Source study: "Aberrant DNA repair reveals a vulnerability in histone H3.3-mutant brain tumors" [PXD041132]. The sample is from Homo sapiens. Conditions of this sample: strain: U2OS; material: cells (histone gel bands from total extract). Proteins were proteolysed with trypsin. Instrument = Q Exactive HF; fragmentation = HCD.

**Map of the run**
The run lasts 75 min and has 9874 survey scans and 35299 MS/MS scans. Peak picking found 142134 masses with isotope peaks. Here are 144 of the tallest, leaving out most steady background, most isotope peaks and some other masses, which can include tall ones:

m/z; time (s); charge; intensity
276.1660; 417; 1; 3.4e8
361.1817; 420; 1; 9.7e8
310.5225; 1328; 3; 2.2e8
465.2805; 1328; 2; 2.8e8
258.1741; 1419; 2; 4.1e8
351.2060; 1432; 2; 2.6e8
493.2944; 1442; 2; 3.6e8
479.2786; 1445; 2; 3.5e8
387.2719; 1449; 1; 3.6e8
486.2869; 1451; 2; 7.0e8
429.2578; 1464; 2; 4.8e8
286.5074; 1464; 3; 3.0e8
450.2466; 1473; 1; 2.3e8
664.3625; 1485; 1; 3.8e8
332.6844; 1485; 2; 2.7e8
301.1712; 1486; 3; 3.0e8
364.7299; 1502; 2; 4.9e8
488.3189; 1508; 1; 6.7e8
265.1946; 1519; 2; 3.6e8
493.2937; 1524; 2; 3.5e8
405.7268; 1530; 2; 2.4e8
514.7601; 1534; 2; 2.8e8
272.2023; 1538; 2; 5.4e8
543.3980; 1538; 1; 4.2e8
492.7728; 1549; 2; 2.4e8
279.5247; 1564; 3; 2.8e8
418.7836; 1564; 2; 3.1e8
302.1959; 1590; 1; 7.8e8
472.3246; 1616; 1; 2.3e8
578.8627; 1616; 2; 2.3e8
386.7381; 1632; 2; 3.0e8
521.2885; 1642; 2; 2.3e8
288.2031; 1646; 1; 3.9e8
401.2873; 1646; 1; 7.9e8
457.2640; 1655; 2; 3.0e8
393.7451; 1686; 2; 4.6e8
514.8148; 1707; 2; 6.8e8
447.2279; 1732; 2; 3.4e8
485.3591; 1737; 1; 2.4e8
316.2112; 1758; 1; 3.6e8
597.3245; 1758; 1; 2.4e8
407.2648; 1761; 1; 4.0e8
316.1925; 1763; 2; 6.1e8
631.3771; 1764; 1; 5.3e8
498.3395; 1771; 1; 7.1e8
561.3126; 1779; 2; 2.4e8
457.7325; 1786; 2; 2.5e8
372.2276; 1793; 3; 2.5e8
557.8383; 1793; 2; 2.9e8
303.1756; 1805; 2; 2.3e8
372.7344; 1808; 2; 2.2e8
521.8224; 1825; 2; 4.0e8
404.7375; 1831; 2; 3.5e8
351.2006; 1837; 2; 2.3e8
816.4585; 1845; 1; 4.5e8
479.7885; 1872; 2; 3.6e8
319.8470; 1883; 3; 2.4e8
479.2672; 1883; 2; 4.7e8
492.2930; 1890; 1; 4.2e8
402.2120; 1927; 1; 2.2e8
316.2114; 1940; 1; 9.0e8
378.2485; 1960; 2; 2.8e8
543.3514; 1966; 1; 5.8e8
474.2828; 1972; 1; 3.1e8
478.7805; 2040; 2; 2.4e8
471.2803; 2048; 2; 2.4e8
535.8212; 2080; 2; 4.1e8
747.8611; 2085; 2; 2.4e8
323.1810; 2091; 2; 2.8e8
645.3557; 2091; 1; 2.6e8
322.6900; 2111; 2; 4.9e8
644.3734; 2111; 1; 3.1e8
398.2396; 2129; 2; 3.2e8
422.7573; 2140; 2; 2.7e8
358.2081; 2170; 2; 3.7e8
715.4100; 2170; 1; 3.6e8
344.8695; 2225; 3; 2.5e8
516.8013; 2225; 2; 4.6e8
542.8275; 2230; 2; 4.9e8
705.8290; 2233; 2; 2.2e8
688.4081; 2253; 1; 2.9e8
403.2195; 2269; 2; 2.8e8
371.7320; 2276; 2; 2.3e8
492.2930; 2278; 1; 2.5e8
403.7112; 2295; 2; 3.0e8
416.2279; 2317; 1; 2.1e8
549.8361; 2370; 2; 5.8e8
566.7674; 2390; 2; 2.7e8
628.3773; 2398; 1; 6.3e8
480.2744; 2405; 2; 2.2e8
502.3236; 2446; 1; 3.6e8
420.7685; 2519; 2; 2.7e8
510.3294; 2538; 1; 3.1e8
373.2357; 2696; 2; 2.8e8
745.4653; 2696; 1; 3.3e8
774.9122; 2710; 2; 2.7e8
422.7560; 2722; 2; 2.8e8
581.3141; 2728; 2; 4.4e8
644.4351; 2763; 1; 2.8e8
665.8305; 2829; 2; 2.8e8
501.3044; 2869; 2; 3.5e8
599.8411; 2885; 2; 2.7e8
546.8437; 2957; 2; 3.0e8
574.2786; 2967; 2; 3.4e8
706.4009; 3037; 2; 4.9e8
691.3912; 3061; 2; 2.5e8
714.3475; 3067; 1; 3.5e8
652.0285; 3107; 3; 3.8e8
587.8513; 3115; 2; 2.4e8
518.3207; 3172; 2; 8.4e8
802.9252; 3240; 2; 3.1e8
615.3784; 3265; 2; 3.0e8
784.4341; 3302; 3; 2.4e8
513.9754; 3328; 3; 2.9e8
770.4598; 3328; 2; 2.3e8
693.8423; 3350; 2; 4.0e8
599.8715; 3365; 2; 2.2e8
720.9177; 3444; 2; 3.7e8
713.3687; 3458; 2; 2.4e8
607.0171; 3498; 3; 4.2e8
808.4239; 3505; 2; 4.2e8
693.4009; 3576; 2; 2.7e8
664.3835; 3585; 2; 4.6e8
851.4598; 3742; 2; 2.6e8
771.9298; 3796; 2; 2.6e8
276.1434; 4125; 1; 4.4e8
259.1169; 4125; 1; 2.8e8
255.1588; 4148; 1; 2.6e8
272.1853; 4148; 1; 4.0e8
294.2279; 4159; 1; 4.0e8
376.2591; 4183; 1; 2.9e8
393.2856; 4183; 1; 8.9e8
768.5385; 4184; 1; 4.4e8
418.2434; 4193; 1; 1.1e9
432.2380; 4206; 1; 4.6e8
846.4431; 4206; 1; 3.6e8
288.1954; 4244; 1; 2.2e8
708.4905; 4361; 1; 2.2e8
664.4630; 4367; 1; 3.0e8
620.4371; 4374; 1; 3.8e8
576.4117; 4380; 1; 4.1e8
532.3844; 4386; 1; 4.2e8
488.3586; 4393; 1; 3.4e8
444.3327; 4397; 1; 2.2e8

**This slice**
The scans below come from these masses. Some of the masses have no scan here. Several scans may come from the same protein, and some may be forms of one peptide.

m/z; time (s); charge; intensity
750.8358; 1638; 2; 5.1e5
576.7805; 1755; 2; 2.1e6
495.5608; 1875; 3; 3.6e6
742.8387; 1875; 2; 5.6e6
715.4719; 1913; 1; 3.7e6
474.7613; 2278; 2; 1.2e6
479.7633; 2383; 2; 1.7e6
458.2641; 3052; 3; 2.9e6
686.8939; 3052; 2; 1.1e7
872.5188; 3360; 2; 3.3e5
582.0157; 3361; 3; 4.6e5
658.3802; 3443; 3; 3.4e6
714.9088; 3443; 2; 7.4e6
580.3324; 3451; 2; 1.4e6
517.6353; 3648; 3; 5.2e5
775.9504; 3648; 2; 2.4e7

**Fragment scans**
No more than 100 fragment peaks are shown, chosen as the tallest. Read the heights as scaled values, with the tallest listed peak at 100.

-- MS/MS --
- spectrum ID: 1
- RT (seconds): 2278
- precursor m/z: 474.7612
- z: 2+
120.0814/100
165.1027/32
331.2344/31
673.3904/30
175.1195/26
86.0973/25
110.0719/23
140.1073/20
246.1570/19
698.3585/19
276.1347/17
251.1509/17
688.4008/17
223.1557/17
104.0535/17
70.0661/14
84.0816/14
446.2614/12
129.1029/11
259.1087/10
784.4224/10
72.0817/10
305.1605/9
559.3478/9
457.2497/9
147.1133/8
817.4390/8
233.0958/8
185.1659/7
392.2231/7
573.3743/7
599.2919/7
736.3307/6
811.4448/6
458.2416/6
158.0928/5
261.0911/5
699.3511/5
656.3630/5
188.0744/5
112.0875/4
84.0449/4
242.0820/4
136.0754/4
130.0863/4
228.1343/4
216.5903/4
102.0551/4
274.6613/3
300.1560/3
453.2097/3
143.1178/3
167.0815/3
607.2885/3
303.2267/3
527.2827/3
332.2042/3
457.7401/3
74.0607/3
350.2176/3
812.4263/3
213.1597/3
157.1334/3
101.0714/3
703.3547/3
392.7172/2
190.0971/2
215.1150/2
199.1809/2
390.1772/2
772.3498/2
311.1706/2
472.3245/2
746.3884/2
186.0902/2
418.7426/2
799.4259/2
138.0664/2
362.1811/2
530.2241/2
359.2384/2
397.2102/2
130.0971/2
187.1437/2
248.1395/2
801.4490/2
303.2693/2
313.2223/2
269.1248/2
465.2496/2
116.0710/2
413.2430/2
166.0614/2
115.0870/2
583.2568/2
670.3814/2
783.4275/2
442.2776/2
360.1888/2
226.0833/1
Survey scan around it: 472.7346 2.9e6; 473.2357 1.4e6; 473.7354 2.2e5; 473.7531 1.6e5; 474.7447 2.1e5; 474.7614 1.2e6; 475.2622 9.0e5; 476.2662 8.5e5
Explained peaks: y1 147.1133, y2 331.2344, y3 446.2614, y4 559.3478, y5 673.3904, y6 801.4490, b2 276.1347, b3 390.1772, y1-H2O 129.1029, y1-NH3 130.0863, y2-H2O 313.2223, y5-NH3 656.3630, y6-NH3 784.4224, y6-H2O 2+ 392.2231, y6-NH3 2+ 392.7172, b2-NH3 259.1087, a2 248.1395, a3 362.1811, int. LDK(prop) 413.2430, int. NLDK(prop) 527.2827, imm. Q-NH3 84.0449, imm. K-NH3 84.0816, imm. L/I 86.0973, imm. Q 101.0714, imm. F 120.0814
Candidate peptides:
* FQNLDK(prop)K | 90%

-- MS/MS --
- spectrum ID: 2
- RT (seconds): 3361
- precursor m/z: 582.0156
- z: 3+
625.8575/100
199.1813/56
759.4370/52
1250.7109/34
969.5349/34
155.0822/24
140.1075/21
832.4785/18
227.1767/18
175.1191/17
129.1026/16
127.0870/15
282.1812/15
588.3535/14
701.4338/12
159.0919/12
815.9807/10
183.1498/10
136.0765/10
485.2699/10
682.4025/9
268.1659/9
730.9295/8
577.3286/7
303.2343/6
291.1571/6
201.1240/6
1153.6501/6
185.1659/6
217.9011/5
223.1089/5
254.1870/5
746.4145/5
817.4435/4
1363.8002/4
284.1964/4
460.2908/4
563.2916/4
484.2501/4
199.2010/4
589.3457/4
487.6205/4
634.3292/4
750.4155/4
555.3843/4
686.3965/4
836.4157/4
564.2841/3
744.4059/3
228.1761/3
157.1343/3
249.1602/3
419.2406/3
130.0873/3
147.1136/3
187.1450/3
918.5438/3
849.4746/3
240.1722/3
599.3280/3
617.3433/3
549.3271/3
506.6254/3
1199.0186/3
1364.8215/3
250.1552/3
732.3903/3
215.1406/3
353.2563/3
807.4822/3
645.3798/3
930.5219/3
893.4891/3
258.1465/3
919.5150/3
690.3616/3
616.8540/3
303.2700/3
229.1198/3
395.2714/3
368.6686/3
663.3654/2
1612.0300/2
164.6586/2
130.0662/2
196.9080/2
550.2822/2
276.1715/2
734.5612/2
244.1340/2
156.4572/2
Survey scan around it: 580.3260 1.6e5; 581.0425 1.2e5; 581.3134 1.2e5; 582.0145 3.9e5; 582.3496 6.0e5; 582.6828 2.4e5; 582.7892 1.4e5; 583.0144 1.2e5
Explained peaks: y1 175.1191, y2 276.1715, y3 460.2908, y4 588.3535, y5 701.4338, y6 832.4785, y7 969.5349, y7 2+ 485.2699, y8 1153.6501, y8 2+ 577.3286, y9 1250.7109, y9 2+ 625.8575, y10 1363.8002, y10 2+ 682.4025, y11 2+ 730.9295, y11 3+ 487.6205, y12 2+ 759.4370, y12 3+ 506.6254, y13 2+ 815.9807, b2 227.1767, b3 284.1964, y9-H2O 2+ 616.8540, y9-NH3 2+ 617.3433, a2 199.1813, int. GP-CO 127.0870, int. GP 155.0822, int. PK(prop)-CO 254.1870, int. LGP 268.1659, int. PK(prop) 282.1812, int. PK(prop)H 419.2406, int. PK(prop)HM 550.2822, int. PK(prop)HMI 663.3654
Candidate peptides:
* ILGPLPK(prop)HMIQK(prop)TR | 90%

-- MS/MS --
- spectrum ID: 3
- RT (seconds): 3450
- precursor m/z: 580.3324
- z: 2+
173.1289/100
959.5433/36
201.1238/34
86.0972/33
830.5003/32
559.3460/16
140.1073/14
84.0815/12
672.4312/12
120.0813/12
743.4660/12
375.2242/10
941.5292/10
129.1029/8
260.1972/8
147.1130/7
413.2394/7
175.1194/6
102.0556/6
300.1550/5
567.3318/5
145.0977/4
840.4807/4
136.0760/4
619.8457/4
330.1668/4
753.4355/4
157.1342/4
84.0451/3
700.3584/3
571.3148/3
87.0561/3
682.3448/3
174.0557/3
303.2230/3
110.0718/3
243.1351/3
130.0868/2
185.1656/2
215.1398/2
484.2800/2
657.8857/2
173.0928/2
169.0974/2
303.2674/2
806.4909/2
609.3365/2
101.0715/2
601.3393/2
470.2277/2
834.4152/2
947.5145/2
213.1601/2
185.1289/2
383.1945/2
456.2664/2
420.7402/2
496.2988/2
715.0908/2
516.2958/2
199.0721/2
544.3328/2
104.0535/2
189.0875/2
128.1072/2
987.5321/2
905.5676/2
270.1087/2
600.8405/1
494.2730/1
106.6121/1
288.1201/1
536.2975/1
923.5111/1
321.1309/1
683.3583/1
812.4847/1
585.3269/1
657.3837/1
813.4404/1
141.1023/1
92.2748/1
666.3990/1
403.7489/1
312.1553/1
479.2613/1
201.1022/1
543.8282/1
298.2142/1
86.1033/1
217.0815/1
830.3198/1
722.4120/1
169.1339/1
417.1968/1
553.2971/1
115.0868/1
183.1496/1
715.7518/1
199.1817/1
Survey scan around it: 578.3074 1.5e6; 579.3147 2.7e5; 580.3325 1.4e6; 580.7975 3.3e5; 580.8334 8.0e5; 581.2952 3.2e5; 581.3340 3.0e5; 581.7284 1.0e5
Explained peaks: y1 147.1130, y2 260.1972, y3 375.2242, y4 559.3460, y5 672.4312, y6 743.4660, y7 830.5003, y8 959.5433, b2 201.1238, b3 330.1668, b4 417.1968, y1-H2O 129.1029, y1-NH3 130.0868, y7-H2O 812.4847, y8-H2O 941.5292, b3-H2O 312.1553, b5-H2O 470.2277, a2 173.1289, int. AL-CO 157.1342, int. AL 185.1289, int. ES-CO 189.0875, int. ES-H2O 199.0721, int. LE-CO 215.1398, int. ES 217.0815, int. LE 243.1351, int. ESA-H2O 270.1087, int. ESA 288.1201, int. LK(prop) 298.2142, int. K(prop)D 300.1550, int. LK(prop)D 413.2394, int. ALK(prop)D 484.2800, imm. E-H2O 84.0451, imm. K-NH3 84.0815, imm. L/I 86.0972, imm. E 102.0556
Candidate peptides:
* SLESALK(prop)DLK | 90%

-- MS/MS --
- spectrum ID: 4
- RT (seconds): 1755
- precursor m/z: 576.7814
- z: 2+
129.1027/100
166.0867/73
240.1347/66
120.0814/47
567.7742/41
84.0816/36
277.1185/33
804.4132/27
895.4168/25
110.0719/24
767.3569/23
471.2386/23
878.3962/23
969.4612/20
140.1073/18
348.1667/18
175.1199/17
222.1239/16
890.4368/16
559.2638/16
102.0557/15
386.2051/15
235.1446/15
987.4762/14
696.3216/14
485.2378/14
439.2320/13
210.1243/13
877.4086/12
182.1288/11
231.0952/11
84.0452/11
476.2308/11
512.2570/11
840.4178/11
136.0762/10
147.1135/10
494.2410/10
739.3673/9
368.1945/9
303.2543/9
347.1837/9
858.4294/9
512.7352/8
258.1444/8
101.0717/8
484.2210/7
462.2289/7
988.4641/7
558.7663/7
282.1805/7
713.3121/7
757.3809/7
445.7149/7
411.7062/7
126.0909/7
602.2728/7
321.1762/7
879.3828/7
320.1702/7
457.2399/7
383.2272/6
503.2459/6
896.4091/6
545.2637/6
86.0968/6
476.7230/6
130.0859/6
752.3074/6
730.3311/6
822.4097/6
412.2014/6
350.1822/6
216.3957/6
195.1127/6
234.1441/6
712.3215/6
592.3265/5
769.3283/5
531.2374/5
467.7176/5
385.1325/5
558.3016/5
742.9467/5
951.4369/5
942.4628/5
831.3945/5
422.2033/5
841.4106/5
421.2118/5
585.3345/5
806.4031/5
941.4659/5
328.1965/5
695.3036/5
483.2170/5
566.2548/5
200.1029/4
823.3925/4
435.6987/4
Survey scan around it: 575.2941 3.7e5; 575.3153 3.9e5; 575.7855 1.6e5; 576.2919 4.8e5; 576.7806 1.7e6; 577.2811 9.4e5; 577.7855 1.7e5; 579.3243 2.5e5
Explained peaks: y1 166.0867, y6 696.3216, y7 767.3569, y8 895.4168, y9 2+ 512.2570, b2 258.1444, b3 386.2051, b4 457.2399, b5 585.3345, b7 757.3809, b8 858.4294, b9 987.4762, b9 2+ 494.2410, y2-H2O 277.1185, y8-H2O 877.4086, y8-NH3 878.3962, y9-H2O 2+ 503.2459, b2-H2O 240.1347, b3-H2O 368.1945, b4-H2O 439.2320, b7-H2O 739.3673, b8-H2O 840.4178, b8-NH3 841.4106, b8-NH3 2+ 421.2118, b9-H2O 969.4612, b9-H2O 2+ 485.2378, a1 102.0557, parent-H2O 2+ 567.7742, int. QA 200.1029, int. TE 231.0952, int. KQA 328.1965, imm. E-H2O 84.0452, imm. K-NH3 84.0816, imm. Q 101.0717, imm. F 120.0814
Candidate peptides:
* EKQAKGDTEF | 99%

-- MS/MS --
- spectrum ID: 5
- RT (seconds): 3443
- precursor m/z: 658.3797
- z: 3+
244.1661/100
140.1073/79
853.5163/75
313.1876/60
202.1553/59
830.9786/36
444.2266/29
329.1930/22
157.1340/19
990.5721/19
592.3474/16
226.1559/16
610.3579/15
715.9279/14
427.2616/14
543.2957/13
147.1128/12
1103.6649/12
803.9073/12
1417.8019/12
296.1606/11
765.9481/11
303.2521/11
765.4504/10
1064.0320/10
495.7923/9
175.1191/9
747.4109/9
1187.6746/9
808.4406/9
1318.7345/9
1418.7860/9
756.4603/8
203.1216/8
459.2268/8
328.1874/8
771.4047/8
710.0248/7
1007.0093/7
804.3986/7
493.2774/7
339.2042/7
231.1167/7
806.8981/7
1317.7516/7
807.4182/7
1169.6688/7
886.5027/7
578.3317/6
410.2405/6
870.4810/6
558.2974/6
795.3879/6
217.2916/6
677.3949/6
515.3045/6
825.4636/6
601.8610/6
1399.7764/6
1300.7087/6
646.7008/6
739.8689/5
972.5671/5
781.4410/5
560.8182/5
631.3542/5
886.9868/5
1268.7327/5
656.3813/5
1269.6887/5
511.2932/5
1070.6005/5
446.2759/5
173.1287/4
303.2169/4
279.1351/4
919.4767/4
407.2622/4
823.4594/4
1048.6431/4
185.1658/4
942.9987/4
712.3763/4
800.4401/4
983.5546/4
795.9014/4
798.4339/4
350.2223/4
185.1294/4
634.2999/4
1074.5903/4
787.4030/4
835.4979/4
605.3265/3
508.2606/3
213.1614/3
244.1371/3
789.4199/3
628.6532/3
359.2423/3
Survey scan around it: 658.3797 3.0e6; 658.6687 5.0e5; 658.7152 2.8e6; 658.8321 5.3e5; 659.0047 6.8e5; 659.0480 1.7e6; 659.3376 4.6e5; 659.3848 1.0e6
Explained peaks: y1 147.1128, y2 244.1661, y6 2+ 350.2223, y7 756.4603, y8 853.5163, y8 2+ 427.2616, y9 990.5721, y9 2+ 495.7923, y10 1103.6649, y11 2+ 601.8610, y12 1317.7516, y13 2+ 715.9279, y14 2+ 765.4504, y15 2+ 830.9786, b2 313.1876, b3 444.2266, b4 543.2957, b5 656.3813, b6 771.4047, b7 870.4810, b8 983.5546, b9 2+ 560.8182, y2-H2O 226.1559, y8-H2O 835.4979, y9-H2O 972.5671, y12-NH3 1300.7087, y16-NH3 2+ 886.5027, b2-NH3 296.1606, a1 157.1340, a4 515.3045, int. VI-CO 185.1658, int. MV-CO 203.1216, int. VI 213.1614, int. MV 231.1167, int. VID 328.1874, int. PGK(prop) 339.2042, int. PGK(prop)A 410.2405, int. MVID 459.2268, int. PGK(prop)ATV 610.3579, y14 2+ isotope 765.9481
Candidate peptides:
* K(prop)QMVIDVLHPGK(prop)ATVPK | 90%

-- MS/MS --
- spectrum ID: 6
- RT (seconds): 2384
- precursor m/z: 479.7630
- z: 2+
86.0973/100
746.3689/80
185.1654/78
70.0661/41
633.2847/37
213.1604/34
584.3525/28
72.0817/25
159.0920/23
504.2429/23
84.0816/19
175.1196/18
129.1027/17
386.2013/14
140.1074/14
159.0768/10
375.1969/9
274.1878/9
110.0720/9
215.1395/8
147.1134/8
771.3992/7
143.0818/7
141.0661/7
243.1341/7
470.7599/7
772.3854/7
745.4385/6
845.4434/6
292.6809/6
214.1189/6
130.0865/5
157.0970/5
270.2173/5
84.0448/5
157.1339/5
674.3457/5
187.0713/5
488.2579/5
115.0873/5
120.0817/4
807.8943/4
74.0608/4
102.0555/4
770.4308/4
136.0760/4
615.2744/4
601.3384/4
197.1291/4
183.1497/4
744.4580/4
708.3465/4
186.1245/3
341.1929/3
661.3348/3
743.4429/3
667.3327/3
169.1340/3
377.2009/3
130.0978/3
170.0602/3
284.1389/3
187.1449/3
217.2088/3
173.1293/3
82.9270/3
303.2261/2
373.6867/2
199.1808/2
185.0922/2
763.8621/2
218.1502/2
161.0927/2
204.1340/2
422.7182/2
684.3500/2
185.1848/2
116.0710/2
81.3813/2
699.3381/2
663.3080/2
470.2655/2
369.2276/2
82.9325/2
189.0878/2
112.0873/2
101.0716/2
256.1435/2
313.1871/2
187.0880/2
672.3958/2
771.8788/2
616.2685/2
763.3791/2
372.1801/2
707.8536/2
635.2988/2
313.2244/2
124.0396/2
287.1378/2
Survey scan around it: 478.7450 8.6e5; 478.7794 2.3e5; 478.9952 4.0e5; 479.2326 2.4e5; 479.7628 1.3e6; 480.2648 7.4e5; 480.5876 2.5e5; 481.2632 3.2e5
Explained peaks: y1 175.1196, y3 375.1969, y4 504.2429, y5 633.2847, y6 746.3689, y6 2+ 373.6867, y7 845.4434, b2 213.1604, y2-NH3 287.1378, y5-H2O 615.2744, a2 185.1654, parent-H2O 2+ 470.7599, int. IE-CO 215.1395, int. IE 243.1341, int. IEE 372.1801, imm. V 72.0817, imm. E-H2O 84.0448, imm. L/I 86.0973, imm. E 102.0555, imm. R-NH3 112.0873
Candidate peptides:
* LVIEEAER | 99%

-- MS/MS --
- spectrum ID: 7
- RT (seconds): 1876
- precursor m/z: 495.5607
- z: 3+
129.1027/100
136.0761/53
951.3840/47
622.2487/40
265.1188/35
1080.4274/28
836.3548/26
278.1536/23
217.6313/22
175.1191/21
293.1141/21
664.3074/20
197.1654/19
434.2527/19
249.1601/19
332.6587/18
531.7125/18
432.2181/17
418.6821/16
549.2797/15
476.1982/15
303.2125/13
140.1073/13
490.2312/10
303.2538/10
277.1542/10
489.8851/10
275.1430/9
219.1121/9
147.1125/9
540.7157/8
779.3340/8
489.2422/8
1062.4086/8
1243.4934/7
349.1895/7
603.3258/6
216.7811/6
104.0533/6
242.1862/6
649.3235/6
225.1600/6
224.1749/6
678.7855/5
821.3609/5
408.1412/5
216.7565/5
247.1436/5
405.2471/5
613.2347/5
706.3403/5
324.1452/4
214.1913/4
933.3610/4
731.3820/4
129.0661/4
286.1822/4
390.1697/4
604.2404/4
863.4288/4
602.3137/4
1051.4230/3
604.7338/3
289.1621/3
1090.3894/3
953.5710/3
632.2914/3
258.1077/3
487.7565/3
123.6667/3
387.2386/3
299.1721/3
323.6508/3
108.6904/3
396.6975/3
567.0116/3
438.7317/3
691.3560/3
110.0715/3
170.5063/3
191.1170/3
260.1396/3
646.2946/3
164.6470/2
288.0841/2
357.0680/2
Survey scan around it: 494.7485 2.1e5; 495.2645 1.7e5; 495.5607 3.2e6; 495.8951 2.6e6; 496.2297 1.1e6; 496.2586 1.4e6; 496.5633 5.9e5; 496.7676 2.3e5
Explained peaks: y1 175.1191, y2 303.2125, y3 434.2527, y3 2+ 217.6313, y4 549.2797, y4 2+ 275.1430, y5 664.3074, y5 2+ 332.6587, y6 779.3340, y6 2+ 390.1697, y7 836.3548, y7 2+ 418.6821, y8 951.3840, y8 2+ 476.1982, y9 1080.4274, y9 2+ 540.7157, y10 1243.4934, y10 2+ 622.2487, y11 2+ 678.7855, b2 242.1862, b3 405.2471, b5 649.3235, b6 706.3403, b7 821.3609, b9 1051.4230, y2-NH3 286.1822, y5-H2O 646.2946, y5-H2O 2+ 323.6508, y5-NH3 2+ 324.1452, y8-H2O 933.3610, y9-H2O 1062.4086, y9-H2O 2+ 531.7125, y10-H2O 2+ 613.2347, b2-H2O 224.1749, b2-NH3 225.1600, b3-H2O 387.2386, b5-NH3 632.2914, a2 214.1913, parent-NH3 3+ 489.8851, int. IY-CO 249.1601, int. YE-CO 265.1188, int. IY 277.1542, int. DGD 288.0841, int. YE 293.1141, int. YED 408.1412, imm. M 104.0533, imm. Y 136.0761
Candidate peptides:
* KIYEDGDDDMKR | 99%

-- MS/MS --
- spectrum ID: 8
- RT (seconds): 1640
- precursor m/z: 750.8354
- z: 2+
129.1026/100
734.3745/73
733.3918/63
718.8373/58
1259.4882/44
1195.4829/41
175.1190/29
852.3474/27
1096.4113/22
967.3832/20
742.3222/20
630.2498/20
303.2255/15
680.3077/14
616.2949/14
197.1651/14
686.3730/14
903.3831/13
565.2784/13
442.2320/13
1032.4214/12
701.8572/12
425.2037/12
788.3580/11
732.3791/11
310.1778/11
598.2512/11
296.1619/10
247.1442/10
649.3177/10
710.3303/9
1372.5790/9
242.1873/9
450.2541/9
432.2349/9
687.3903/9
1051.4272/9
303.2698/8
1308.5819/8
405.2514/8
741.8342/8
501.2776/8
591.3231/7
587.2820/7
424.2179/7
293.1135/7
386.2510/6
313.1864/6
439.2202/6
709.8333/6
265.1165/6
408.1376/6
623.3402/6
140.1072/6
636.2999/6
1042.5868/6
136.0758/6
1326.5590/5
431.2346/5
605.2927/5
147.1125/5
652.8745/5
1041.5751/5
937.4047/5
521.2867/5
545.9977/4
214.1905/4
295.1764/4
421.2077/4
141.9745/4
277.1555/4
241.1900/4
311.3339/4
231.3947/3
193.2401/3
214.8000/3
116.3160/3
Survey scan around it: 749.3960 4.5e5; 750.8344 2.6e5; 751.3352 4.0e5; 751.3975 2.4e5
Compared with scan 7, the neutral mass is about 16.00 Da heavier. Shared peaks include scan 7's b2, b3, b5, b9 and y1. Shifted by that mass: scan 7's y3 to 450.2541, y4 to 565.2784, y5 to 680.3077, y7 to 852.3474, y8 to 967.3832.
Explained peaks: y1 175.1190, y3 450.2541, y4 565.2784, y5 680.3077, y7 852.3474, y8 967.3832, y10 1259.4882, y10 2+ 630.2498, y11 1372.5790, b2 242.1873, b3 405.2514, b5 649.3177, b9 1051.4272, b11 1326.5590, y3-CH4SO 386.2510, y4-CH4SO 501.2776, y7-CH4SO 788.3580, y8-CH4SO 903.3831, y9-CH4SO 1032.4214, y10-CH4SO 2+ 598.2512, y11-CH4SO 1308.5819, a2 214.1905, parent-CH4SO 2+ 718.8373, parent-H2O 2+ 741.8342, parent-NH3 2+ 742.3222, imm. Y 136.0758
Candidate peptides:
* KIYEDGDDDM(ox)KR | 99%

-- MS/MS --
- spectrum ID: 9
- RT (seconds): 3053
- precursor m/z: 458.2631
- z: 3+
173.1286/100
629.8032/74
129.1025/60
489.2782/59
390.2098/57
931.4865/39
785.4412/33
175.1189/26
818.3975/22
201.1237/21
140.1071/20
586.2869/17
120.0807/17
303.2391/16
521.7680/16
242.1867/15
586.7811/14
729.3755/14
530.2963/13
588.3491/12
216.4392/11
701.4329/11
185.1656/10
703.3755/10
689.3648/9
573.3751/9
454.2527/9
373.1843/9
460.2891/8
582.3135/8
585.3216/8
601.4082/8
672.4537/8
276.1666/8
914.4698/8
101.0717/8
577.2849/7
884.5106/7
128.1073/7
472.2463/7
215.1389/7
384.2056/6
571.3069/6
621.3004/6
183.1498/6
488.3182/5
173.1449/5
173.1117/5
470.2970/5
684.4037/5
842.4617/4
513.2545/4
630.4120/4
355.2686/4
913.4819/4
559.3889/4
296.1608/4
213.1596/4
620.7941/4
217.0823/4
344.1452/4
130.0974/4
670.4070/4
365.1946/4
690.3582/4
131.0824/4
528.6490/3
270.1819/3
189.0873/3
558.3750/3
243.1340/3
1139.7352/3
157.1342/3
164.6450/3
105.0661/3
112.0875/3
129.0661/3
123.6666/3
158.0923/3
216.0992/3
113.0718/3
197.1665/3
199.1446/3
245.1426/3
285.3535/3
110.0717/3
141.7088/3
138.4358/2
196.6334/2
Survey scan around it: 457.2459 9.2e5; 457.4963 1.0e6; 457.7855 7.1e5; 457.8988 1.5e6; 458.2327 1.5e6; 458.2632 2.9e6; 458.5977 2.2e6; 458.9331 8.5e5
Explained peaks: y1 175.1189, y2 276.1666, y3 390.2098, y4 489.2782, y4 2+ 245.1426, y5 588.3491, y6 703.3755, y7 818.3975, y8 931.4865, y9 2+ 530.2963, b2 201.1237, b7 785.4412, b8 884.5106, y1-NH3 158.0923, y3-NH3 373.1843, y8-H2O 913.4819, a2 173.1286, int. VV 199.1446, int. NT 216.0992, int. LK 242.1867, int. IDD 344.1452, int. ILK 355.2686, int. LKID 470.2970, imm. R-NH3 112.0875
Candidate peptides:
* SILKIDDVVNTR | 99%

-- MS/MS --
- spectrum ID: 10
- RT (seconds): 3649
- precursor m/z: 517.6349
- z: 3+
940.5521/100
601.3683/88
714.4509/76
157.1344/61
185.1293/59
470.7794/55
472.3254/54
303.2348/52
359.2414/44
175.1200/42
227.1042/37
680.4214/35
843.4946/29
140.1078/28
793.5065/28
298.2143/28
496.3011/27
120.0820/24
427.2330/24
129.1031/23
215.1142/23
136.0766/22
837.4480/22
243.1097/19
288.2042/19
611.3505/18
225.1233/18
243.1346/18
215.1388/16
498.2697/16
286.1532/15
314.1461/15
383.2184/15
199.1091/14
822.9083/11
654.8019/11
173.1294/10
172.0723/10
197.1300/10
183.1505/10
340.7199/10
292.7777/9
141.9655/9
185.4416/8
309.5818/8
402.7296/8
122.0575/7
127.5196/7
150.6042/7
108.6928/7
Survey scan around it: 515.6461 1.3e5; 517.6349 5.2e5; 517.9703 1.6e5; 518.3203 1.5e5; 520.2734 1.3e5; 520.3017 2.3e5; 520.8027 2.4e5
Explained peaks: y1 175.1200, y2 288.2042, y3 359.2414, y4 472.3254, y5 601.3683, y6 714.4509, y7 843.4946, y8 940.5521, y8 2+ 470.7794, b2 185.1293, b3 298.2143, b8 611.3505, b10 837.4480, a2 157.1344, int. GGG 172.0723, int. PE-CO 199.1091, int. EI-CO 215.1388, int. EI-H2O 225.1233, int. PE 227.1042, int. AGGG 243.1097, int. EI 243.1346
Candidate peptides:
* ALIAGGGAPEIELALR | 99%

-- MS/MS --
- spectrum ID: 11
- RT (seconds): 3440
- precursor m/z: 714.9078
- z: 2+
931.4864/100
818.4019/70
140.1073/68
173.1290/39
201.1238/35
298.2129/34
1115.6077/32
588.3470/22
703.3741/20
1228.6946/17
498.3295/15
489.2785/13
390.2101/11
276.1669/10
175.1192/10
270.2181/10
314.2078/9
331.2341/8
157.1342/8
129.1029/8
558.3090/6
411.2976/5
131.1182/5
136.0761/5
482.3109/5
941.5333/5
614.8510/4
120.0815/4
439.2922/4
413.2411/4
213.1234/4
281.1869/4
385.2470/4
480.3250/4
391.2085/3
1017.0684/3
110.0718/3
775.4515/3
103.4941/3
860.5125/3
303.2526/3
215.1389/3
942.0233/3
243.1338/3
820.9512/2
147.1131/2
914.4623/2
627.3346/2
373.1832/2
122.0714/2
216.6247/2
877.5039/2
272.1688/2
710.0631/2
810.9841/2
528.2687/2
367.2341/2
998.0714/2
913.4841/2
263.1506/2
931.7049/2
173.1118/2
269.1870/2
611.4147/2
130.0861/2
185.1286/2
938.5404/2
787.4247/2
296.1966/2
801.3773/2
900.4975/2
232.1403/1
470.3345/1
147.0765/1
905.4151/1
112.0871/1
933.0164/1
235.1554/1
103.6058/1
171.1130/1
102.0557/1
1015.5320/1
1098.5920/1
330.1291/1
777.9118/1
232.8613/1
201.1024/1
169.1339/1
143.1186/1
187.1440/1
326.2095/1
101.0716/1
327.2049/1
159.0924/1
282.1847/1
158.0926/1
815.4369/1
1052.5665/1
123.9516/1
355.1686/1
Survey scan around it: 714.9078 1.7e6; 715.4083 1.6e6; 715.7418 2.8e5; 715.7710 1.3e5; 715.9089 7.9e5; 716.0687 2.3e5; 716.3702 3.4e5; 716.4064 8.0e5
Relative to scan 9, the neutral mass is about 56.03 Da heavier. The peaks in common include that scan's y1, y2, y3, y4, y5, y6, y7 and y8. Shifted by that mass, divided by the ion's charge: scan 9's y9 2+ to 558.3090.
Explained peaks: y1 175.1192, y2 276.1669, y3 390.2101, y4 489.2785, y5 588.3470, y6 703.3741, y7 818.4019, y8 931.4864, y9 1115.6077, y9 2+ 558.3090, y10 1228.6946, y10 2+ 614.8510, b2 201.1238, b3 314.2078, b4 498.3295, b5 611.4147, y1-NH3 158.0926, y3-NH3 373.1832, y7-NH3 801.3773, y8-H2O 913.4841, y8-NH3 914.4623, b3-H2O 296.1966, a2 173.1290, a4 470.3345, int. LK(prop)-CO 270.2181, int. LK(prop) 298.2129, int. DDV 330.1291, int. ILK(prop) 411.2976, int. K(prop)ID 413.2411, int. K(prop)IDD 528.2687, imm. R-NH3 112.0871
Candidate peptides:
* SILK(prop)IDDVVNTR | 90%

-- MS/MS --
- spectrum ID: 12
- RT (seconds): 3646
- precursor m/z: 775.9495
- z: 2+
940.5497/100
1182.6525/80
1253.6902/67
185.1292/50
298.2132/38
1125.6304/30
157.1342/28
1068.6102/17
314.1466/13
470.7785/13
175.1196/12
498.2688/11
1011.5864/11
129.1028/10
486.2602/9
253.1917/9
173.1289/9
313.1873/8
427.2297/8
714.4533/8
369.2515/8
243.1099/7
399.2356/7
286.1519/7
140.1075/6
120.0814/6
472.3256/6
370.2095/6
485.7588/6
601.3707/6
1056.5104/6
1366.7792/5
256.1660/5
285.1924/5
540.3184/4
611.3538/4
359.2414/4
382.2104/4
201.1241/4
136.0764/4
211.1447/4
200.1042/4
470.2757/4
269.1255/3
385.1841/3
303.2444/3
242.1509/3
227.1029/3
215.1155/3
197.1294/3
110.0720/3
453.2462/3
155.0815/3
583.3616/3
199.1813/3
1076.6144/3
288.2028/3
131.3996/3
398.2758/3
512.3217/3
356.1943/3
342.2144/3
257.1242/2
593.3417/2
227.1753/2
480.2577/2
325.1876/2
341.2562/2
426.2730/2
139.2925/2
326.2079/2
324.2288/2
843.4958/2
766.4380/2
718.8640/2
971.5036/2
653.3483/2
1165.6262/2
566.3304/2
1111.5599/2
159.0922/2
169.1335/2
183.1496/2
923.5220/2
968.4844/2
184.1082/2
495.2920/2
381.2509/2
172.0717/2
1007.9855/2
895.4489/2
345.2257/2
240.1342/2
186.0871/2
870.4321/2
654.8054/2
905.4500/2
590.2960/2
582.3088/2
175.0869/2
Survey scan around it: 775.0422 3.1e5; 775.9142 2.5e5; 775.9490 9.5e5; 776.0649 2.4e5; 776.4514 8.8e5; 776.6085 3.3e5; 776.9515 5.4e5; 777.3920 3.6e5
Same neutral mass as scan 10, in a different charge state and at about the same time. Recurring here: that scan's y2, y3, y4, y5, y6, y7, y8 and y8 2+.
Explained peaks: y1 175.1196, y2 288.2028, y3 359.2414, y4 472.3256, y5 601.3707, y6 714.4533, y7 843.4958, y8 940.5497, y8 2+ 470.7785, y9 1011.5864, y10 1068.6102, y11 1125.6304, y12 1182.6525, y13 1253.6902, y14 1366.7792, b2 185.1292, b3 298.2132, b4 369.2515, b5 426.2730, b7 540.3184, b8 611.3538, y3-NH3 342.2144, y5-H2O 583.3616, y8-NH3 923.5220, y12-NH3 1165.6262, b8-H2O 593.3417, a2 157.1342, a4 341.2562, a5 398.2758, a7 512.3217, int. GGG 172.0717, int. AGG 186.0871, int. LI-CO 199.1813, int. PE 227.1029, int. LI 227.1753, int. IAG 242.1509, int. AGGG 243.1099, int. PEIELA 653.3483
Candidate peptides:
* ALIAGGGAPEIELALR | 99%

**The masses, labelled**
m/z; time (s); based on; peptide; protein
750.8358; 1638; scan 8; KIYEDGDDDM(ox)KR; CACYBP
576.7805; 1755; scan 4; EKQAKGDTEF; CACYBP
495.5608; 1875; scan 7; KIYEDGDDDMKR; CACYBP
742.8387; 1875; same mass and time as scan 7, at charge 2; KIYEDGDDDMKR; CACYBP
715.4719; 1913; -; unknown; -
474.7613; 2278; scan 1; FQNLDK(prop)K; ARPC1B
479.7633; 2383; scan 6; LVIEEAER; CCT4
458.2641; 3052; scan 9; SILKIDDVVNTR; CCT4
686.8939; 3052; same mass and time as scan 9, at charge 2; SILKIDDVVNTR; CCT4
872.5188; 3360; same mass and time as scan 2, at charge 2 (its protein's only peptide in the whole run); ILGPLPK(prop)HMIQK(prop)TR; CLK1 (rests on one peptide)
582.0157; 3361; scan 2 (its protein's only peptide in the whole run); ILGPLPK(prop)HMIQK(prop)TR; CLK1 (rests on one peptide)
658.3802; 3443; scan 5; K(prop)QMVIDVLHPGK(prop)ATVPK; RPS24
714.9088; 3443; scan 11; SILK(prop)IDDVVNTR; CCT4
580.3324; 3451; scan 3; SLESALK(prop)DLK; ARPC1B
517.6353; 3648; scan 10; ALIAGGGAPEIELALR; CCT4
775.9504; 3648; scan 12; ALIAGGGAPEIELALR; CCT4

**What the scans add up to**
- Scans 1 and 3: 2 peptides of Actin-related protein 2/3 complex subunit 1B (ARPC1B, O15143). These scans cover residues 302-308 and 361-370 of its 372 residues.
- Scans 4, 7 and 8: 2 peptides of Calcyclin-binding protein (CACYBP, Q9HB71). These scans cover residues 197-208 and 219-228 of its 228 residues.
- Scans 6, 9, 10, 11 and 12: 3 peptides of T-complex protein 1 subunit delta (CCT4, P50991). These scans cover residues 396-403, 420-435 and 528-539 of its 539 residues.